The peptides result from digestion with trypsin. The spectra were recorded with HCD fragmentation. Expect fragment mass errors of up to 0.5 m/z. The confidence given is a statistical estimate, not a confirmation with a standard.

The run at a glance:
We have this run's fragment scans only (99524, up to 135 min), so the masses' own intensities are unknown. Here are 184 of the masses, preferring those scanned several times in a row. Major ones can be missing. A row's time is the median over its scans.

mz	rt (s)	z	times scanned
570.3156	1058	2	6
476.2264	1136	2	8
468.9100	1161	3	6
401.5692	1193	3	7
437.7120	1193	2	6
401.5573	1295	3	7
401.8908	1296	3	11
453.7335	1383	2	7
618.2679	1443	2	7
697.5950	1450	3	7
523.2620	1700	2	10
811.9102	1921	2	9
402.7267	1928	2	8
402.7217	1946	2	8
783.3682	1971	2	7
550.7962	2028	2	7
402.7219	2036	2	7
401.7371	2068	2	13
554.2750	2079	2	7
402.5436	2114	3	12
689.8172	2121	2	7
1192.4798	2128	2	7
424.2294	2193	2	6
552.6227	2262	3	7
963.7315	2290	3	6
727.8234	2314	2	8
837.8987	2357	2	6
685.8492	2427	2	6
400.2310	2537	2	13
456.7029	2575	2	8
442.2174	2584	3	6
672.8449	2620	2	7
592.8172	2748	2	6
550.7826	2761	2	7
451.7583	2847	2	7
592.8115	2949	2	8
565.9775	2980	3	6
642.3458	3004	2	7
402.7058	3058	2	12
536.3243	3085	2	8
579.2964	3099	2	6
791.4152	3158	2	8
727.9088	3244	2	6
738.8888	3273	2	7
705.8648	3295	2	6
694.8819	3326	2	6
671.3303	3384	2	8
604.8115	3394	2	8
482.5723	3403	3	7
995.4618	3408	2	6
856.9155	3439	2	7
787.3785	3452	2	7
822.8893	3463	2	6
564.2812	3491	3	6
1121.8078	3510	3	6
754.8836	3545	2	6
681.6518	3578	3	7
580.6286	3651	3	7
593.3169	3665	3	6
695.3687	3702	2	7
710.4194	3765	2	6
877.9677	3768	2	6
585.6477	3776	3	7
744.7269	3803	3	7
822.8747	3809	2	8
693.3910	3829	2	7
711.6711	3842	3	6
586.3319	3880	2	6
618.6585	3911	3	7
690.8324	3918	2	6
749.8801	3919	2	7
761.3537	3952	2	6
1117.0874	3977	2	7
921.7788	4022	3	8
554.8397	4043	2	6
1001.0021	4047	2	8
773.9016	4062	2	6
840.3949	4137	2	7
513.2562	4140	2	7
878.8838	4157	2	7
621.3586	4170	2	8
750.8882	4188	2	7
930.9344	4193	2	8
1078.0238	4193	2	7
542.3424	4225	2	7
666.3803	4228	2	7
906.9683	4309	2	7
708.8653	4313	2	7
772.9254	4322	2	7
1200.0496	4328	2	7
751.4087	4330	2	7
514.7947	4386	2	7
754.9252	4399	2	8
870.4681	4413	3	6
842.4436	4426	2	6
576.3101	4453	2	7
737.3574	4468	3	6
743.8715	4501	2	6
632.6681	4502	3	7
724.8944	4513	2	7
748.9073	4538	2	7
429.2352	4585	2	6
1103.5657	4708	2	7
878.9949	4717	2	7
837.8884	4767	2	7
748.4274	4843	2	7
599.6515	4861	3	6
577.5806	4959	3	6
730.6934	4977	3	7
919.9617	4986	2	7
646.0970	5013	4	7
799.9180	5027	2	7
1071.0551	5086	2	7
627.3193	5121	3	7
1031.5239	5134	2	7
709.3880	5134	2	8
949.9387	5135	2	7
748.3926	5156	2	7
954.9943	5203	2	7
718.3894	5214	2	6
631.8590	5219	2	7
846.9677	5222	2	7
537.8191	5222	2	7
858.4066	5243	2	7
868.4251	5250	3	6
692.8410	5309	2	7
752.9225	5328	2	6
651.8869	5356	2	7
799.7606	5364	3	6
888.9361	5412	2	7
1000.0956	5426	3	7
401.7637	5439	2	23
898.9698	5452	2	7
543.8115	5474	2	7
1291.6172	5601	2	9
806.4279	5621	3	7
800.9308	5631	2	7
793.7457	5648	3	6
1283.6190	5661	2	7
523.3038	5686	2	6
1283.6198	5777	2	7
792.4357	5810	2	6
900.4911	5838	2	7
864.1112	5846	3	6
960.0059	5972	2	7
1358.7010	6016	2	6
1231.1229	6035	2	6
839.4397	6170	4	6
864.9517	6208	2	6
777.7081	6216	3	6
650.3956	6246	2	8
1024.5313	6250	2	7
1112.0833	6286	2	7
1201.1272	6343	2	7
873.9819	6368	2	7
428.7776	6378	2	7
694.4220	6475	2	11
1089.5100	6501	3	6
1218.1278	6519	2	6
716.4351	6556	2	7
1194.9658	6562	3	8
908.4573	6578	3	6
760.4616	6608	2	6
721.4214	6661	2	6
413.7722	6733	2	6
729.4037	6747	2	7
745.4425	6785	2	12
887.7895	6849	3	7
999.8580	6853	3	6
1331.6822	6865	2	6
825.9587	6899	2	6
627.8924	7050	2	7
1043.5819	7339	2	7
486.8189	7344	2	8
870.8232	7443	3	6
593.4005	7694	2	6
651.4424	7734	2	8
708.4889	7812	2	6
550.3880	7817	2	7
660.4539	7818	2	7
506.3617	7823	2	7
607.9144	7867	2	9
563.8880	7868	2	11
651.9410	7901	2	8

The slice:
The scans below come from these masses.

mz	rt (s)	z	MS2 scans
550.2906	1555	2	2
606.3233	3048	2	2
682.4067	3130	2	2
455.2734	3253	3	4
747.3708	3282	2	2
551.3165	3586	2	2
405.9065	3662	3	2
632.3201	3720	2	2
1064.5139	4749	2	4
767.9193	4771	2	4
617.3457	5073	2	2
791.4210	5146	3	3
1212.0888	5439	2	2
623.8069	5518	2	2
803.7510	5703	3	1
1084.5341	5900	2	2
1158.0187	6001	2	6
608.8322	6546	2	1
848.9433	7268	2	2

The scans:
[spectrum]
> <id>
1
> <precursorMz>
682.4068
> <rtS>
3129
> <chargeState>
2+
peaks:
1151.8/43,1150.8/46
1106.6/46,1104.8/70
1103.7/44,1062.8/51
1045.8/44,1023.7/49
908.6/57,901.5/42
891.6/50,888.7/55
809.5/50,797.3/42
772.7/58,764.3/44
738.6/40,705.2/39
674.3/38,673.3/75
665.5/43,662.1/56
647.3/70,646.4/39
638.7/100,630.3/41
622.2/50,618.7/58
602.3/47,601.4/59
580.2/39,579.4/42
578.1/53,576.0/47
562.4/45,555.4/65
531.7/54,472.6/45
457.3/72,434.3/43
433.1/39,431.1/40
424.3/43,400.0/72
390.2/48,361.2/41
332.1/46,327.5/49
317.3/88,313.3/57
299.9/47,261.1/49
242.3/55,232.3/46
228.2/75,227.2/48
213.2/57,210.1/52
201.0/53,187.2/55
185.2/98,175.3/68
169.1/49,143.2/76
Matched peaks: 175.3 y1, 242.3 b2, 313.3 a3, 555.4 b5, 601.4 y5, 618.7 y11++, 673.3 p-H2O++, 738.6 y6, 809.5 y7, 908.6 y8, 1023.7 y9
Leading candidate: KLVDVAHEVVVR (99%)

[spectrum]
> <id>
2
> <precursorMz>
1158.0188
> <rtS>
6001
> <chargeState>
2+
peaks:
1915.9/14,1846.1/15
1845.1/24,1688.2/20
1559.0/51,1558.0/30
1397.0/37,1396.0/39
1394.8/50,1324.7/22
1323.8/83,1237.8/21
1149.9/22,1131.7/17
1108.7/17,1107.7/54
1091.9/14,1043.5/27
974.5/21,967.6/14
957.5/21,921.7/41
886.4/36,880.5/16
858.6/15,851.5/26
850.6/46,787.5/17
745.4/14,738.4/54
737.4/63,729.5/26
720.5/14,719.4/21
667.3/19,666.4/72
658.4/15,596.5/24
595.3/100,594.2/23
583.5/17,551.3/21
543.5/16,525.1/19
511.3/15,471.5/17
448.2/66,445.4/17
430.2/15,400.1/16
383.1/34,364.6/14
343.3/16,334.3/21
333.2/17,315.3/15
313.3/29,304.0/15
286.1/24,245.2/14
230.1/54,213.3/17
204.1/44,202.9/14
Matched peaks: 204.1 y2, 213.3 b2-NH3, 230.1 b2, 315.3 a3 or y3-H2O, 333.2 y3, 343.3 b3, 400.1 b4, 430.2 y4-H2O, 448.2 y4, 471.5 b5, 511.3 b6-NH3, 595.3 y5, 596.5 y5 M+1, 666.4 y6, 667.3 y6 M+1, 719.4 y7-H2O, 737.4 y7, 850.6 y8, 851.5 y8 M+1, 921.7 y9 or b9, 974.5 b10-H2O, 1043.5 y21++, 1107.7 y11, 1108.7 y11 M+1, 1323.8 y13, 1324.7 y13 M+1, 1394.8 y14, 1396.0 y14 M+1, 1558.0 y15, 1845.1 y18, 1846.1 y18 M+1, 1915.9 y19
Leading candidate: DNLGAGTEYASEADALAAFDEGK (99%)

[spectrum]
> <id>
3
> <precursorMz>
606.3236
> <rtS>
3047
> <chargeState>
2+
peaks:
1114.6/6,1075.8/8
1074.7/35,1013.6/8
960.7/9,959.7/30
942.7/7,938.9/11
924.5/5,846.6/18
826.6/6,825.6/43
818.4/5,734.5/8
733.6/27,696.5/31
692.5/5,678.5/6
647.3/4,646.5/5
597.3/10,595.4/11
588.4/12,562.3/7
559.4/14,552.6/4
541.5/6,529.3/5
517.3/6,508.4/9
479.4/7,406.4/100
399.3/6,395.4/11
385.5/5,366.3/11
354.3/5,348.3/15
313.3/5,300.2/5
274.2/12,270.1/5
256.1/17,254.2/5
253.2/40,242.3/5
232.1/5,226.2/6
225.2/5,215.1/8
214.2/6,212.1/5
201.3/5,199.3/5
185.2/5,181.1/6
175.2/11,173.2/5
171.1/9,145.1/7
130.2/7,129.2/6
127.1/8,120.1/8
Matched peaks: 175.2 y1, 225.2 a2, 253.2 b2, 348.3 b3-H2O, 366.3 b3, 479.4 b4, 597.3 p-H2O++, 646.5 y5, 733.6 y6, 734.5 y6 M+1, 846.6 y7, 924.5 b8, 942.7 y8-NH3, 959.7 y8, 960.7 y8 M+1, 1074.7 y9, 1075.8 y9 M+1
Leading candidate: HDLLSETQLR (99%)

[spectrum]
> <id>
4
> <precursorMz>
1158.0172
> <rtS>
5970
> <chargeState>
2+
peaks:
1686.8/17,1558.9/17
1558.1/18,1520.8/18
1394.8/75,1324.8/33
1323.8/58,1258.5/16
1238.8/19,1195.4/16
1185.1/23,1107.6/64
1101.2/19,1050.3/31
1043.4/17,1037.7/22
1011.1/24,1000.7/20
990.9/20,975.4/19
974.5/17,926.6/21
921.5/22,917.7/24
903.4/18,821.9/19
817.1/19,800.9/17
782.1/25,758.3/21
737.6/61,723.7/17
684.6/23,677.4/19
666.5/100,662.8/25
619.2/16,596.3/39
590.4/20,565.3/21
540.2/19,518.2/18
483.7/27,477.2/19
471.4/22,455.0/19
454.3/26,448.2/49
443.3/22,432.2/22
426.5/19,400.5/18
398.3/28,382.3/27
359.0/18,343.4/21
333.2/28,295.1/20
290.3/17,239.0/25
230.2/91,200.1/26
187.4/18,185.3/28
The same precursor as scan 2. Recurring here: scan 2's y3, y4, y6, y7, y11, y13, y14 and y15.
Matched peaks: 230.2 b2, 333.2 y3, 343.4 b3, 382.3 b4-H2O, 400.5 b4, 443.3 a5, 448.2 y4, 454.3 b5-NH3, 471.4 b5, 619.2 y12++, 666.5 y6, 737.6 y7, 758.3 b8, 903.4 b9-H2O, 921.5 b9 or y9, 974.5 b10-H2O, 975.4 b10-NH3, 1107.6 y11, 1323.8 y13, 1324.8 y13 M+1, 1394.8 y14, 1558.1 y15, 1558.9 y15 M+1, 1686.8 y16
Leading candidate: DNLGAGTEYASEADALAAFDEGK (99%)

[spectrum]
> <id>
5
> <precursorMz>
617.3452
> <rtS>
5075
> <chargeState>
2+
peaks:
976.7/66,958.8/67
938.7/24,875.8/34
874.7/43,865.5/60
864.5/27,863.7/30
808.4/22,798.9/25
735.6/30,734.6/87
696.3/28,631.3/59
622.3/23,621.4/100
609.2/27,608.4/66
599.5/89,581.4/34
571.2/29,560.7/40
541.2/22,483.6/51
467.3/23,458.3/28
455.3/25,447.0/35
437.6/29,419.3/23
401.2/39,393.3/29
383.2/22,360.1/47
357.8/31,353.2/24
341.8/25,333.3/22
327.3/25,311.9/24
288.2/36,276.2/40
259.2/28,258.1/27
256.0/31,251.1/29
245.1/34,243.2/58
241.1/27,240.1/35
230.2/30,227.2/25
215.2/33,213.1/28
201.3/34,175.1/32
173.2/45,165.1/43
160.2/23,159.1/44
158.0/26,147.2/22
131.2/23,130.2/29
Matched peaks: 158.0 y1-NH3, 175.1 y1, 230.2 a2, 240.1 b2-H2O, 258.1 b2, 288.2 y2, 353.2 b3-H2O, 401.2 y3, 608.4 p-H2O++, 621.4 y5, 622.3 y5 M+1, 734.6 y6, 735.6 y6 M+1, 976.7 y8
Leading candidate: QELELGYIIR (99%)

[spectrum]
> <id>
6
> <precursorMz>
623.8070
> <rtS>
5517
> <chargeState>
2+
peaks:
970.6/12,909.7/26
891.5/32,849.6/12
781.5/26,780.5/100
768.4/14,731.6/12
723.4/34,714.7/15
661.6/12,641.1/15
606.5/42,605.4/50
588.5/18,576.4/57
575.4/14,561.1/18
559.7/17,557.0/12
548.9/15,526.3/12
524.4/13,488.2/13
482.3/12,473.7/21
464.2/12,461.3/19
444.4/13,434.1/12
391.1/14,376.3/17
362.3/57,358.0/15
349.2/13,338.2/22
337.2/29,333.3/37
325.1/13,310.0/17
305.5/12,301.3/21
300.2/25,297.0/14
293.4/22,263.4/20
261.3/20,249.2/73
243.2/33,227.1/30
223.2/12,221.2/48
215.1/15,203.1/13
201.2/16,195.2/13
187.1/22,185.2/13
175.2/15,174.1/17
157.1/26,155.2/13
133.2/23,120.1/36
Matched peaks: 120.1 immonium F, 175.2 y1, 333.3 y3, 362.3 y6++, 444.4 y4-NH3, 461.3 y4, 524.4 b5, 576.4 y5, 723.4 y6, 768.4 b7-H2O, 780.5 y7, 781.5 y7 M+1
Leading candidate: (-17.03)-QLLEGFDQSAR (99%)

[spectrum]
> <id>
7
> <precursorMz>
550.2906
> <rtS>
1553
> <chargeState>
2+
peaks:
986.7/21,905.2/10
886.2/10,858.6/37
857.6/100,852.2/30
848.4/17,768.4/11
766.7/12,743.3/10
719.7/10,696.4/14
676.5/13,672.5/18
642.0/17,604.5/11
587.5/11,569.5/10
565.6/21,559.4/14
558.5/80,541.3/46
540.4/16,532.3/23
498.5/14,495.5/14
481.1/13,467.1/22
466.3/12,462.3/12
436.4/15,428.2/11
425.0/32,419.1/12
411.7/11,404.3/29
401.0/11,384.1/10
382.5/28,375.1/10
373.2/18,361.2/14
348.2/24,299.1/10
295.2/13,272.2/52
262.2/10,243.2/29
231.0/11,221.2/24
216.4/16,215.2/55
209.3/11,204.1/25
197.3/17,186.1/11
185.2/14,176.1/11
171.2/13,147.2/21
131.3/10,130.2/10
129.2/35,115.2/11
Matched peaks: 129.2 y1-H2O, 147.2 y1, 215.2 a2, 243.2 b2, 272.2 a3, 401.0 y8++, 404.3 y4, 428.2 b4, 540.4 y6-H2O, 541.3 p-H2O++, 558.5 y6, 559.4 y6 M+1, 672.5 y7, 696.4 b7, 857.6 y9, 858.6 y9 M+1, 986.7 y10
Leading candidate: LEGQNPGGSIK (99%)

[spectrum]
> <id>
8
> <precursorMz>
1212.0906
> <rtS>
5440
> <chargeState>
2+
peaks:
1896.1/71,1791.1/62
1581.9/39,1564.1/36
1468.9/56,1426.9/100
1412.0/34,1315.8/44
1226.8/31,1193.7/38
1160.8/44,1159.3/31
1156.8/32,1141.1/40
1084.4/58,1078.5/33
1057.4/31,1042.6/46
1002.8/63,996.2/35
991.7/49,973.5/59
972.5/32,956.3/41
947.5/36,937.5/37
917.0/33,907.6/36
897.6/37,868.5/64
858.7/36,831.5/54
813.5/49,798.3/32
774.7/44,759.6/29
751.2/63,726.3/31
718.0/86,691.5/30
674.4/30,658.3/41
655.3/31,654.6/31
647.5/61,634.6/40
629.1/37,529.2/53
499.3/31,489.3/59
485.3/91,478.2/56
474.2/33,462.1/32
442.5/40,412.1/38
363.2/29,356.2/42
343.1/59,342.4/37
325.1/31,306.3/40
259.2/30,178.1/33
Matched peaks: -
Leading candidate: no peptide assigned

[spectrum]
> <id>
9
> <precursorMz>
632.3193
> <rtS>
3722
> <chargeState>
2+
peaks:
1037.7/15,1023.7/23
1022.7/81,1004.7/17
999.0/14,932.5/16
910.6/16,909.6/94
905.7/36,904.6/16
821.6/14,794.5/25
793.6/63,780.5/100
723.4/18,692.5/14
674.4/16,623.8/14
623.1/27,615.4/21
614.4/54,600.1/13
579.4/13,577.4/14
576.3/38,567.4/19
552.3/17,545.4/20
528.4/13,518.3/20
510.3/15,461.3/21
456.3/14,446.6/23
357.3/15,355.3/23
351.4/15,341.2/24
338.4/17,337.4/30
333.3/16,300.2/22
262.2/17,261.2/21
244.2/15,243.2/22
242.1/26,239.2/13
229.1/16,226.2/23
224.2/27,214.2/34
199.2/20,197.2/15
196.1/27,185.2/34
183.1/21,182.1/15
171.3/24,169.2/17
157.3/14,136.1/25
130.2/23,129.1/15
Relative to scan 6, the neutral mass is about 17.02 Da heavier. Recurring here: scan 6's y3, y4, y5, y6 and y7.
Matched peaks: 157.3 y1-H2O, 214.2 a2, 224.2 b2-H2O, 229.1 y2-NH3, 242.1 b2, 333.3 y3, 337.4 b3-H2O, 355.3 b3, 461.3 y4, 576.3 y5, 577.4 y5 M+1, 723.4 y6, 780.5 y7, 909.6 y8, 910.6 y8 M+1, 1022.7 y9, 1023.7 y9 M+1
Leading candidate: QLLEGFDQSAR (99%)

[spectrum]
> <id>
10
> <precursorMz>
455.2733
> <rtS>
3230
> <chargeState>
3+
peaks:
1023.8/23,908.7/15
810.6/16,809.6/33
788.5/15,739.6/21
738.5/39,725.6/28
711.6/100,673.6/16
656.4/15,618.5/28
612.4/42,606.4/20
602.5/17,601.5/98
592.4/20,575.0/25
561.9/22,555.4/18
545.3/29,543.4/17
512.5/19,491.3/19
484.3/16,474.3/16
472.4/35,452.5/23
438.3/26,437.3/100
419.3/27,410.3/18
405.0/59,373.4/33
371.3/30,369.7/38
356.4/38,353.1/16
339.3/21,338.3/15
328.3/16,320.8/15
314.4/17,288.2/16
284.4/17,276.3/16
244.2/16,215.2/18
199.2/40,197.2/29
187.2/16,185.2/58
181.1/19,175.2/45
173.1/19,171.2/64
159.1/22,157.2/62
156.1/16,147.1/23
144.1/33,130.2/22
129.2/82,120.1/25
Same neutral mass as scan 1, at another charge, but 2 min later. Shared peaks include scan 1's b5, y1, y5, y6, y7, y8, y9 and y11++.
Matched peaks: 157.2 y1-H2O, 171.2 b3++, 175.2 y1, 187.2 y3++, 356.4 y3-NH3, 369.7 y6++, 373.4 y3, 472.4 y4, 512.5 y9++, 555.4 b5, 561.9 y10++, 601.5 y5, 602.5 y5 M+1, 618.5 y11++, 738.5 y6, 739.6 y6 M+1, 809.6 y7, 810.6 y7 M+1, 908.7 y8, 1023.8 y9
Leading candidate: KLVDVAHEVVVR (99%)

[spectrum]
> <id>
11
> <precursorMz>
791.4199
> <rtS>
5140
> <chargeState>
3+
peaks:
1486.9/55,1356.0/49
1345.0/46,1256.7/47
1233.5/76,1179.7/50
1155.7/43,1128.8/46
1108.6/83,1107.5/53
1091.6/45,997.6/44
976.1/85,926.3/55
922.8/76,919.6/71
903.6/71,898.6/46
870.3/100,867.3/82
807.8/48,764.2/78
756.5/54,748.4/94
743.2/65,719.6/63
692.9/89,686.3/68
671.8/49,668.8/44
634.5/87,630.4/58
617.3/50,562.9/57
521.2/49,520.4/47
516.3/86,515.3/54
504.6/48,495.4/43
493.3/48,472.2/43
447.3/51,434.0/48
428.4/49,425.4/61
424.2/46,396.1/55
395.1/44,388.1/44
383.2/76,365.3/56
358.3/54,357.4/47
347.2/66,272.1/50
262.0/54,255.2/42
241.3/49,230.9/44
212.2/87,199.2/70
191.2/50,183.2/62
Matched peaks: 424.2 b4, 516.3 y4, 521.2 b5, 630.4 y5, 634.5 b6, 692.9 b14++, 743.2 y13++, 870.3 y16++
Leading candidate: VPNIPLPGVPVGKDEDDNVELR (90%)

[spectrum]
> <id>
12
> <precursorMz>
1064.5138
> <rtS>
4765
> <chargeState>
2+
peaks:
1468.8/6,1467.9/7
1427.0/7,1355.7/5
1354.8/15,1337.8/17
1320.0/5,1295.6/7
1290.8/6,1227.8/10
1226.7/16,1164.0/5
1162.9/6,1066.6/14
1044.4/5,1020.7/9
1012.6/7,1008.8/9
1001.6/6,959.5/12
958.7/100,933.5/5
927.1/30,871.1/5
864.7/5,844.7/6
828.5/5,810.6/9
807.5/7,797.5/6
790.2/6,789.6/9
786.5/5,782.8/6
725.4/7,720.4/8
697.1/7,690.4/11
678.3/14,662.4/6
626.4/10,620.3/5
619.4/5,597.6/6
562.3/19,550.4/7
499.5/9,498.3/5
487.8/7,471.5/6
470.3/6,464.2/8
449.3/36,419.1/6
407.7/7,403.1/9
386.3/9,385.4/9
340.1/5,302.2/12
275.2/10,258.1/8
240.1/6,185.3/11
Matched peaks: 185.3 a2, 258.1 y2-NH3, 275.2 y2, 385.4 y3-H2O, 403.1 y3, 550.4 y4, 678.3 y5, 807.5 y6, 958.7 y17++, 959.5 b9, 1226.7 y11, 1227.8 y11 M+1, 1354.8 y12, 1355.7 y12 M+1, 1467.9 y13, 1468.8 y13 M+1
Leading candidate: VIPGFM(+15.99)IQGGGFTEQM(+15.99)QQK (98%)

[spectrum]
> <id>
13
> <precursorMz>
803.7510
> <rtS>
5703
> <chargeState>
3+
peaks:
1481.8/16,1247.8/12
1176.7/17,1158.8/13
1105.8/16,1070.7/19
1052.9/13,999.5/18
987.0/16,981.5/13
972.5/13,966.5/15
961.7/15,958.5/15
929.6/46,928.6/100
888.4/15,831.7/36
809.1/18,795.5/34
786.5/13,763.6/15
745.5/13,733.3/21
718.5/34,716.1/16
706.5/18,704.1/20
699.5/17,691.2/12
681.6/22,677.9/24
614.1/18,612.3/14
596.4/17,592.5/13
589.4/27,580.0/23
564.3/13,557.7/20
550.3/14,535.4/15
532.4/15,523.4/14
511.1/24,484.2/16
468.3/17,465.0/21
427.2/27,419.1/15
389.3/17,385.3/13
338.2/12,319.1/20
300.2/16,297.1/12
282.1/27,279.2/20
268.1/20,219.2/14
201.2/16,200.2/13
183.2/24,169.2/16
Matched peaks: 183.2 b2-H2O, 201.2 b2, 300.2 b3, 319.1 y3, 385.3 a4, 389.3 y4-NH3, 465.0 y10++, 484.2 b5, 580.0 b12-H2O++, 718.5 y8, 831.7 y9, 928.6 y10, 929.6 y10 M+1, 961.7 b10, 999.5 y11 or y21++, 1070.7 y12, 1176.7 b12, 1481.8 b15
Leading candidate: VTVIATGFGDNTYAAPLGGVVSSGR (90%)

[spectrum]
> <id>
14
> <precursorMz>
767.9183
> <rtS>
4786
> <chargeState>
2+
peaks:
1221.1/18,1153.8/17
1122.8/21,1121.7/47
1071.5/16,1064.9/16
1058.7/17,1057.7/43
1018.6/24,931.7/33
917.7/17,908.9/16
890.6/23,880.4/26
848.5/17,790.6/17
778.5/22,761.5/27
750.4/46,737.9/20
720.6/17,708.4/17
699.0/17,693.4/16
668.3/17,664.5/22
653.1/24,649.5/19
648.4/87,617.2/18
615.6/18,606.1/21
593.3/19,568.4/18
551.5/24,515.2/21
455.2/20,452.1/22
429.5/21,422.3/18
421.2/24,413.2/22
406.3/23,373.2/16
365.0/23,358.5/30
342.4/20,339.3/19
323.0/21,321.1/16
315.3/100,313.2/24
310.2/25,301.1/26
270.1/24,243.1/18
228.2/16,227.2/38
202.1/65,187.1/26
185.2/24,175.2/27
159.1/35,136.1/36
Matched peaks: 136.1 immonium Y, 202.1 b2, 310.2 y2, 315.3 b3, 551.5 y4, 648.4 y5, 649.5 y5 M+1, 761.5 y6, 917.7 y8, 1121.7 y10, 1122.8 y10 M+1
Leading candidate: SNLVGM(+15.99)GVLPLQYK (99%)

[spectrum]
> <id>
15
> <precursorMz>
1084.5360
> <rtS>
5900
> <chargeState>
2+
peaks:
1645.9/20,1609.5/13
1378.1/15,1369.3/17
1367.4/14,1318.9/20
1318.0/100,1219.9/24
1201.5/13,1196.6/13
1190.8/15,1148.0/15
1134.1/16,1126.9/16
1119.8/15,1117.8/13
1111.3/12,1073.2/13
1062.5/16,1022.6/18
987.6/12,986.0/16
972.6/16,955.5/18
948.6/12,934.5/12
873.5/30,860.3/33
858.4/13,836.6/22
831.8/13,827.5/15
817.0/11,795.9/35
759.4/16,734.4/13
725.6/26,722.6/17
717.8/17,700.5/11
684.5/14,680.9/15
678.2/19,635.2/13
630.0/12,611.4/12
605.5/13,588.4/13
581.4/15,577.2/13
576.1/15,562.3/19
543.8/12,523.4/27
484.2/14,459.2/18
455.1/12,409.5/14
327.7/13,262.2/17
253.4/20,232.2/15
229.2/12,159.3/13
Matched peaks: 232.2 y2, 523.4 b5, 734.4 b8-H2O, 948.6 b10, 1318.0 y12, 1318.9 y12 M+1, 1645.9 y16
Leading candidate: YGNTSAGTVPLALYEAVNDGR (90%)

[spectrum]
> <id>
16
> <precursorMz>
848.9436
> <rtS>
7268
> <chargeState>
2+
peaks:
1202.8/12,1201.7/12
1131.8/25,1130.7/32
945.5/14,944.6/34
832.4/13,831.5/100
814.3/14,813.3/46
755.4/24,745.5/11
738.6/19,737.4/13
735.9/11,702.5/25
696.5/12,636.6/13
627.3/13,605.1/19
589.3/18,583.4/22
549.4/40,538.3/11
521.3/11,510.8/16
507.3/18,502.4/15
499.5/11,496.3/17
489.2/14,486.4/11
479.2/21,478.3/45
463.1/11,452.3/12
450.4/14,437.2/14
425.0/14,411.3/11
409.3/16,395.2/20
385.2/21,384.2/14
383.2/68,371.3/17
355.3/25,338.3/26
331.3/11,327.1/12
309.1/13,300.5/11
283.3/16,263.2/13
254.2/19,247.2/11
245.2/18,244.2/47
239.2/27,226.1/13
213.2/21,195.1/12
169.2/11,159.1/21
Matched peaks: 159.1 immonium W, 244.2 y2, 338.3 b3, 355.3 y3-H2O, 395.2 b4, 478.3 b5-H2O, 496.3 b5, 502.4 y4, 549.4 b6-H2O, 702.5 y6, 831.5 y7, 832.4 y7 M+1, 944.6 y8, 945.5 y8 M+1, 1130.7 y9, 1131.8 y9 M+1, 1201.7 y10
Leading candidate: (-17.03)-QIIGTAWIESIEEPK (99%)

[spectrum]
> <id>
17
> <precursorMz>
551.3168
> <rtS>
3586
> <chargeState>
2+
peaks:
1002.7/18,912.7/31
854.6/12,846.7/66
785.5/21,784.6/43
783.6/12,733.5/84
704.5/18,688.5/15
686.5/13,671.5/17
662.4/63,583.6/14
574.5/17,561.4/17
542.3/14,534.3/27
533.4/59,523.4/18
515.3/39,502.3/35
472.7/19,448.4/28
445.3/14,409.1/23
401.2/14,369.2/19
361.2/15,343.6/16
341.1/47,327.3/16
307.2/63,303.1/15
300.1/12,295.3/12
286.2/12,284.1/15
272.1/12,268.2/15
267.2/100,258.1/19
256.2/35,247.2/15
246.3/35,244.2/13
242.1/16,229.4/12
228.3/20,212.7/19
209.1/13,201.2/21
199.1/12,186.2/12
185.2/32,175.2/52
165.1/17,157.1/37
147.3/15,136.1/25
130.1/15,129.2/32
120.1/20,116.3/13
Matched peaks: 129.2 a2, 157.1 b2, 175.2 y1, 228.3 a3, 256.2 b3, 361.2 y3, 369.2 b4, 448.4 y4, 523.4 b6-H2O, 542.3 p-H2O++, 561.4 y5, 662.4 y6, 733.5 y7, 846.7 y8, 1002.7 y10
Leading candidate: VGVIATLSADR (99%)

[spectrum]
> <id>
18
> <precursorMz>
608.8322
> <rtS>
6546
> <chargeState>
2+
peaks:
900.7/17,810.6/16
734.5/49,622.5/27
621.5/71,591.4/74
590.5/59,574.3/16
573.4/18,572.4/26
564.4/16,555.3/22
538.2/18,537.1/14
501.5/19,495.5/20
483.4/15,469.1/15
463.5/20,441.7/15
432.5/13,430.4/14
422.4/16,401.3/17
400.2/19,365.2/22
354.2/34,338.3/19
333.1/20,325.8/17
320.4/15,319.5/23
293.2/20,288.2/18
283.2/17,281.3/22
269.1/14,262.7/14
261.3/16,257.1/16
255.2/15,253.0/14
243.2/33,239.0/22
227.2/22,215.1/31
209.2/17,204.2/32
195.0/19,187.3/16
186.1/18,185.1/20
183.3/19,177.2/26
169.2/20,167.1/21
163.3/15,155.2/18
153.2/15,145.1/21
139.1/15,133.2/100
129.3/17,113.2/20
Compared with scan 5, this peptide measures about 17.03 Da lighter. Recurring here: that scan's y2, y5 and y6.
Matched peaks: 288.2 y2, 354.2 b3, 432.5 y7++, 483.4 b4, 564.4 y4, 621.5 y5, 622.5 y5 M+1, 734.5 y6
Leading candidate: (-17.03)-QELELGYIIR (90%)

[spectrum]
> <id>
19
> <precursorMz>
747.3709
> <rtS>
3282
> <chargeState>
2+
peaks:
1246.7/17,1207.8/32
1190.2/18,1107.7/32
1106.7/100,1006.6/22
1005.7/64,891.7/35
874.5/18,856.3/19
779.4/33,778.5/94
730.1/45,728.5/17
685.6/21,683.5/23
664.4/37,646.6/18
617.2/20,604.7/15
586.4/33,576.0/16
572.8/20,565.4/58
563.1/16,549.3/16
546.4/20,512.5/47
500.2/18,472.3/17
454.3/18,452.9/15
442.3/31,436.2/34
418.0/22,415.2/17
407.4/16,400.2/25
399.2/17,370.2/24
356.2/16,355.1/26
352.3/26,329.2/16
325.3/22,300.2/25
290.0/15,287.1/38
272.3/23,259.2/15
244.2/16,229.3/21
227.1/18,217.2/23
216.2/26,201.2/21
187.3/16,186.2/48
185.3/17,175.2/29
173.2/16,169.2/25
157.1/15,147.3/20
Matched peaks: 157.1 y1-H2O, 169.2 b2-NH3, 175.2 y1, 186.2 b2, 259.2 a3, 272.3 y2-NH3, 287.1 b3, 370.2 b4-H2O, 436.2 y3, 472.3 b5-NH3, 565.4 y4, 586.4 b6-NH3, 604.7 y10++, 664.4 y5, 778.5 y6, 779.4 y6 M+1, 874.5 y7-NH3, 891.7 y7, 1005.7 y8, 1006.6 y8 M+1, 1106.7 y9, 1107.7 y9 M+1, 1207.8 y10
Leading candidate: ANTTTNLNVEFNR (99%)

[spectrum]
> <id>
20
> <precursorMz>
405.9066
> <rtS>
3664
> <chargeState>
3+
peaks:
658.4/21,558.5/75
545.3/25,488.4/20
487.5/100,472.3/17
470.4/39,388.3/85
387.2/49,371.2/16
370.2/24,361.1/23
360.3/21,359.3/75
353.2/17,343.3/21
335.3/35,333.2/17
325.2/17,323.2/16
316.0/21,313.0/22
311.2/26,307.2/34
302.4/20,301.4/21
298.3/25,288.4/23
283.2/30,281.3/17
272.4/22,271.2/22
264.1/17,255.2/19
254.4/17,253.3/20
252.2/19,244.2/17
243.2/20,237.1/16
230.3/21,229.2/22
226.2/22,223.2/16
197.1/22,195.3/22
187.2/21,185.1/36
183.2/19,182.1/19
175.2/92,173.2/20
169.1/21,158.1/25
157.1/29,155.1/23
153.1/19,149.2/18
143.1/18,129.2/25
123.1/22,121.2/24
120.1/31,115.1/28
Matched peaks: 175.2 y1, 288.4 y2, 343.3 b3, 359.3 y3, 360.3 y3 M+1, 470.4 y4-NH3, 487.5 y4, 488.4 y4 M+1, 558.5 y5, 658.4 b6
Leading candidate: TKLDSLAQALR (99%)

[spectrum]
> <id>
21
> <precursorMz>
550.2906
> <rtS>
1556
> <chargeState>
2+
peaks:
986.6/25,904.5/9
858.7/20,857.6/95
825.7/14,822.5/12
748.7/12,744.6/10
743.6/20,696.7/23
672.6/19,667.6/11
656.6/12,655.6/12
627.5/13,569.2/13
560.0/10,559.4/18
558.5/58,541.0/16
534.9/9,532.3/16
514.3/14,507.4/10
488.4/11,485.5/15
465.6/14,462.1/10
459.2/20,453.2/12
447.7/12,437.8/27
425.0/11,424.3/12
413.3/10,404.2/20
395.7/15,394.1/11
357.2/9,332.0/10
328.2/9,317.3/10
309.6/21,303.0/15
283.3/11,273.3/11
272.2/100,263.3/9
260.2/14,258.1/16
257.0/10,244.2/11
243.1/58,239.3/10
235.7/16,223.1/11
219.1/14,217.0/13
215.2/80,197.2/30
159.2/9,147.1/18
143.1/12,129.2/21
Same precursor as scan 7 and at about the same time. The peaks in common include scan 7's b2, y1, y4, y6, y7, y9 and y10.
Matched peaks: 129.2 y1-H2O, 147.1 y1, 215.2 a2, 243.1 b2, 260.2 y2, 272.2 a3, 404.2 y4, 558.5 y6, 559.4 y6 M+1, 672.6 y7, 822.5 b9-H2O, 857.6 y9, 858.7 y9 M+1, 986.6 y10
Leading candidate: LEGQNPGGSIK (99%)

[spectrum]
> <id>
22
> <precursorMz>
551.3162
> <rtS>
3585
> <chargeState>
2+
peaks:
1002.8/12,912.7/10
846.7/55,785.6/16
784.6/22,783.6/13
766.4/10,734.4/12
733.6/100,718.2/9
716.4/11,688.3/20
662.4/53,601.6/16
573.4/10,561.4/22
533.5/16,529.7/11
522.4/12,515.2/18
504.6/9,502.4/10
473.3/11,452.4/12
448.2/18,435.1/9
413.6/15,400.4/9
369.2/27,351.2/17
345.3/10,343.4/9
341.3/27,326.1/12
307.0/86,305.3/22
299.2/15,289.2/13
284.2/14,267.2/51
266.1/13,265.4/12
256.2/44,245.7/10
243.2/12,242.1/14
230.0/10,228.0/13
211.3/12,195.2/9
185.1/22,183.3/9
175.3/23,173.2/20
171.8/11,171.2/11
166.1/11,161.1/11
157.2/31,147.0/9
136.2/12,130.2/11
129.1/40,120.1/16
The same precursor as scan 17 and at about the same time. Shared peaks include scan 17's b4, y1, y4, y5, y6, y7, y8 and y10.
Matched peaks: 129.1 a2, 157.2 b2, 175.3 y1, 256.2 b3, 341.3 a4, 351.2 b4-H2O, 369.2 b4, 448.2 y4, 561.4 y5, 662.4 y6, 733.6 y7, 734.4 y7 M+1, 846.7 y8, 1002.8 y10
Leading candidate: VGVIATLSADR (99%)

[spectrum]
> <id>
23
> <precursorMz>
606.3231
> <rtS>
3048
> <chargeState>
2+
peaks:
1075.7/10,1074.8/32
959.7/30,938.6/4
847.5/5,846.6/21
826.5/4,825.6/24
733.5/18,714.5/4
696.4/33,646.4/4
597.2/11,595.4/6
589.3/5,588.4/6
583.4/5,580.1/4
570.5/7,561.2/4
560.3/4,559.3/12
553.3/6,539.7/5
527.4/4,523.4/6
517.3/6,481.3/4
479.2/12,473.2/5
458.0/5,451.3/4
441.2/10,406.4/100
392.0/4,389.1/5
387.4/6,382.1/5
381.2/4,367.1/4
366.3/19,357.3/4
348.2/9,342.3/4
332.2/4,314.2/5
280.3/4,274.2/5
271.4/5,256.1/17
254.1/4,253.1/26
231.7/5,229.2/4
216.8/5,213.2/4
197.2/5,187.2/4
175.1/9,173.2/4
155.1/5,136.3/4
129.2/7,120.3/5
The same precursor as scan 3 and at about the same time. The peaks in common include scan 3's b3, b4, y1, y5, y6, y7, y8 and y9.
Matched peaks: 175.1 y1, 253.1 b2, 348.2 b3-H2O, 366.3 b3, 367.1 b3 M+1, 451.3 a4, 479.2 b4, 517.3 y4, 597.2 p-H2O++, 646.4 y5, 733.5 y6, 846.6 y7, 847.5 y7 M+1, 959.7 y8, 1074.8 y9, 1075.7 y9 M+1
Leading candidate: HDLLSETQLR (99%)

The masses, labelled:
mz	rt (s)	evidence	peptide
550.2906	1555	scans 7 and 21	LEGQNPGGSIK
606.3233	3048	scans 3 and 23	HDLLSETQLR
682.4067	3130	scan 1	KLVDVAHEVVVR
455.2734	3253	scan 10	KLVDVAHEVVVR
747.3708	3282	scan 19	ANTTTNLNVEFNR
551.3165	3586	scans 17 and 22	VGVIATLSADR
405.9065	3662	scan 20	TKLDSLAQALR
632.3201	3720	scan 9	QLLEGFDQSAR
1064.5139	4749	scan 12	VIPGFM(+15.99)IQGGGFTEQM(+15.99)QQK
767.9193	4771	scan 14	SNLVGM(+15.99)GVLPLQYK
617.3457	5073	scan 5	QELELGYIIR
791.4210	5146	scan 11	VPNIPLPGVPVGKDEDDNVELR
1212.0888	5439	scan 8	unknown
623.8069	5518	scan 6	(-17.03)-QLLEGFDQSAR
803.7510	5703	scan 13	VTVIATGFGDNTYAAPLGGVVSSGR
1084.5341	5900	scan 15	YGNTSAGTVPLALYEAVNDGR
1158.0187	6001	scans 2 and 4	DNLGAGTEYASEADALAAFDEGK
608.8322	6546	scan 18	(-17.03)-QELELGYIIR
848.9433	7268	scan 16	(-17.03)-QIIGTAWIESIEEPK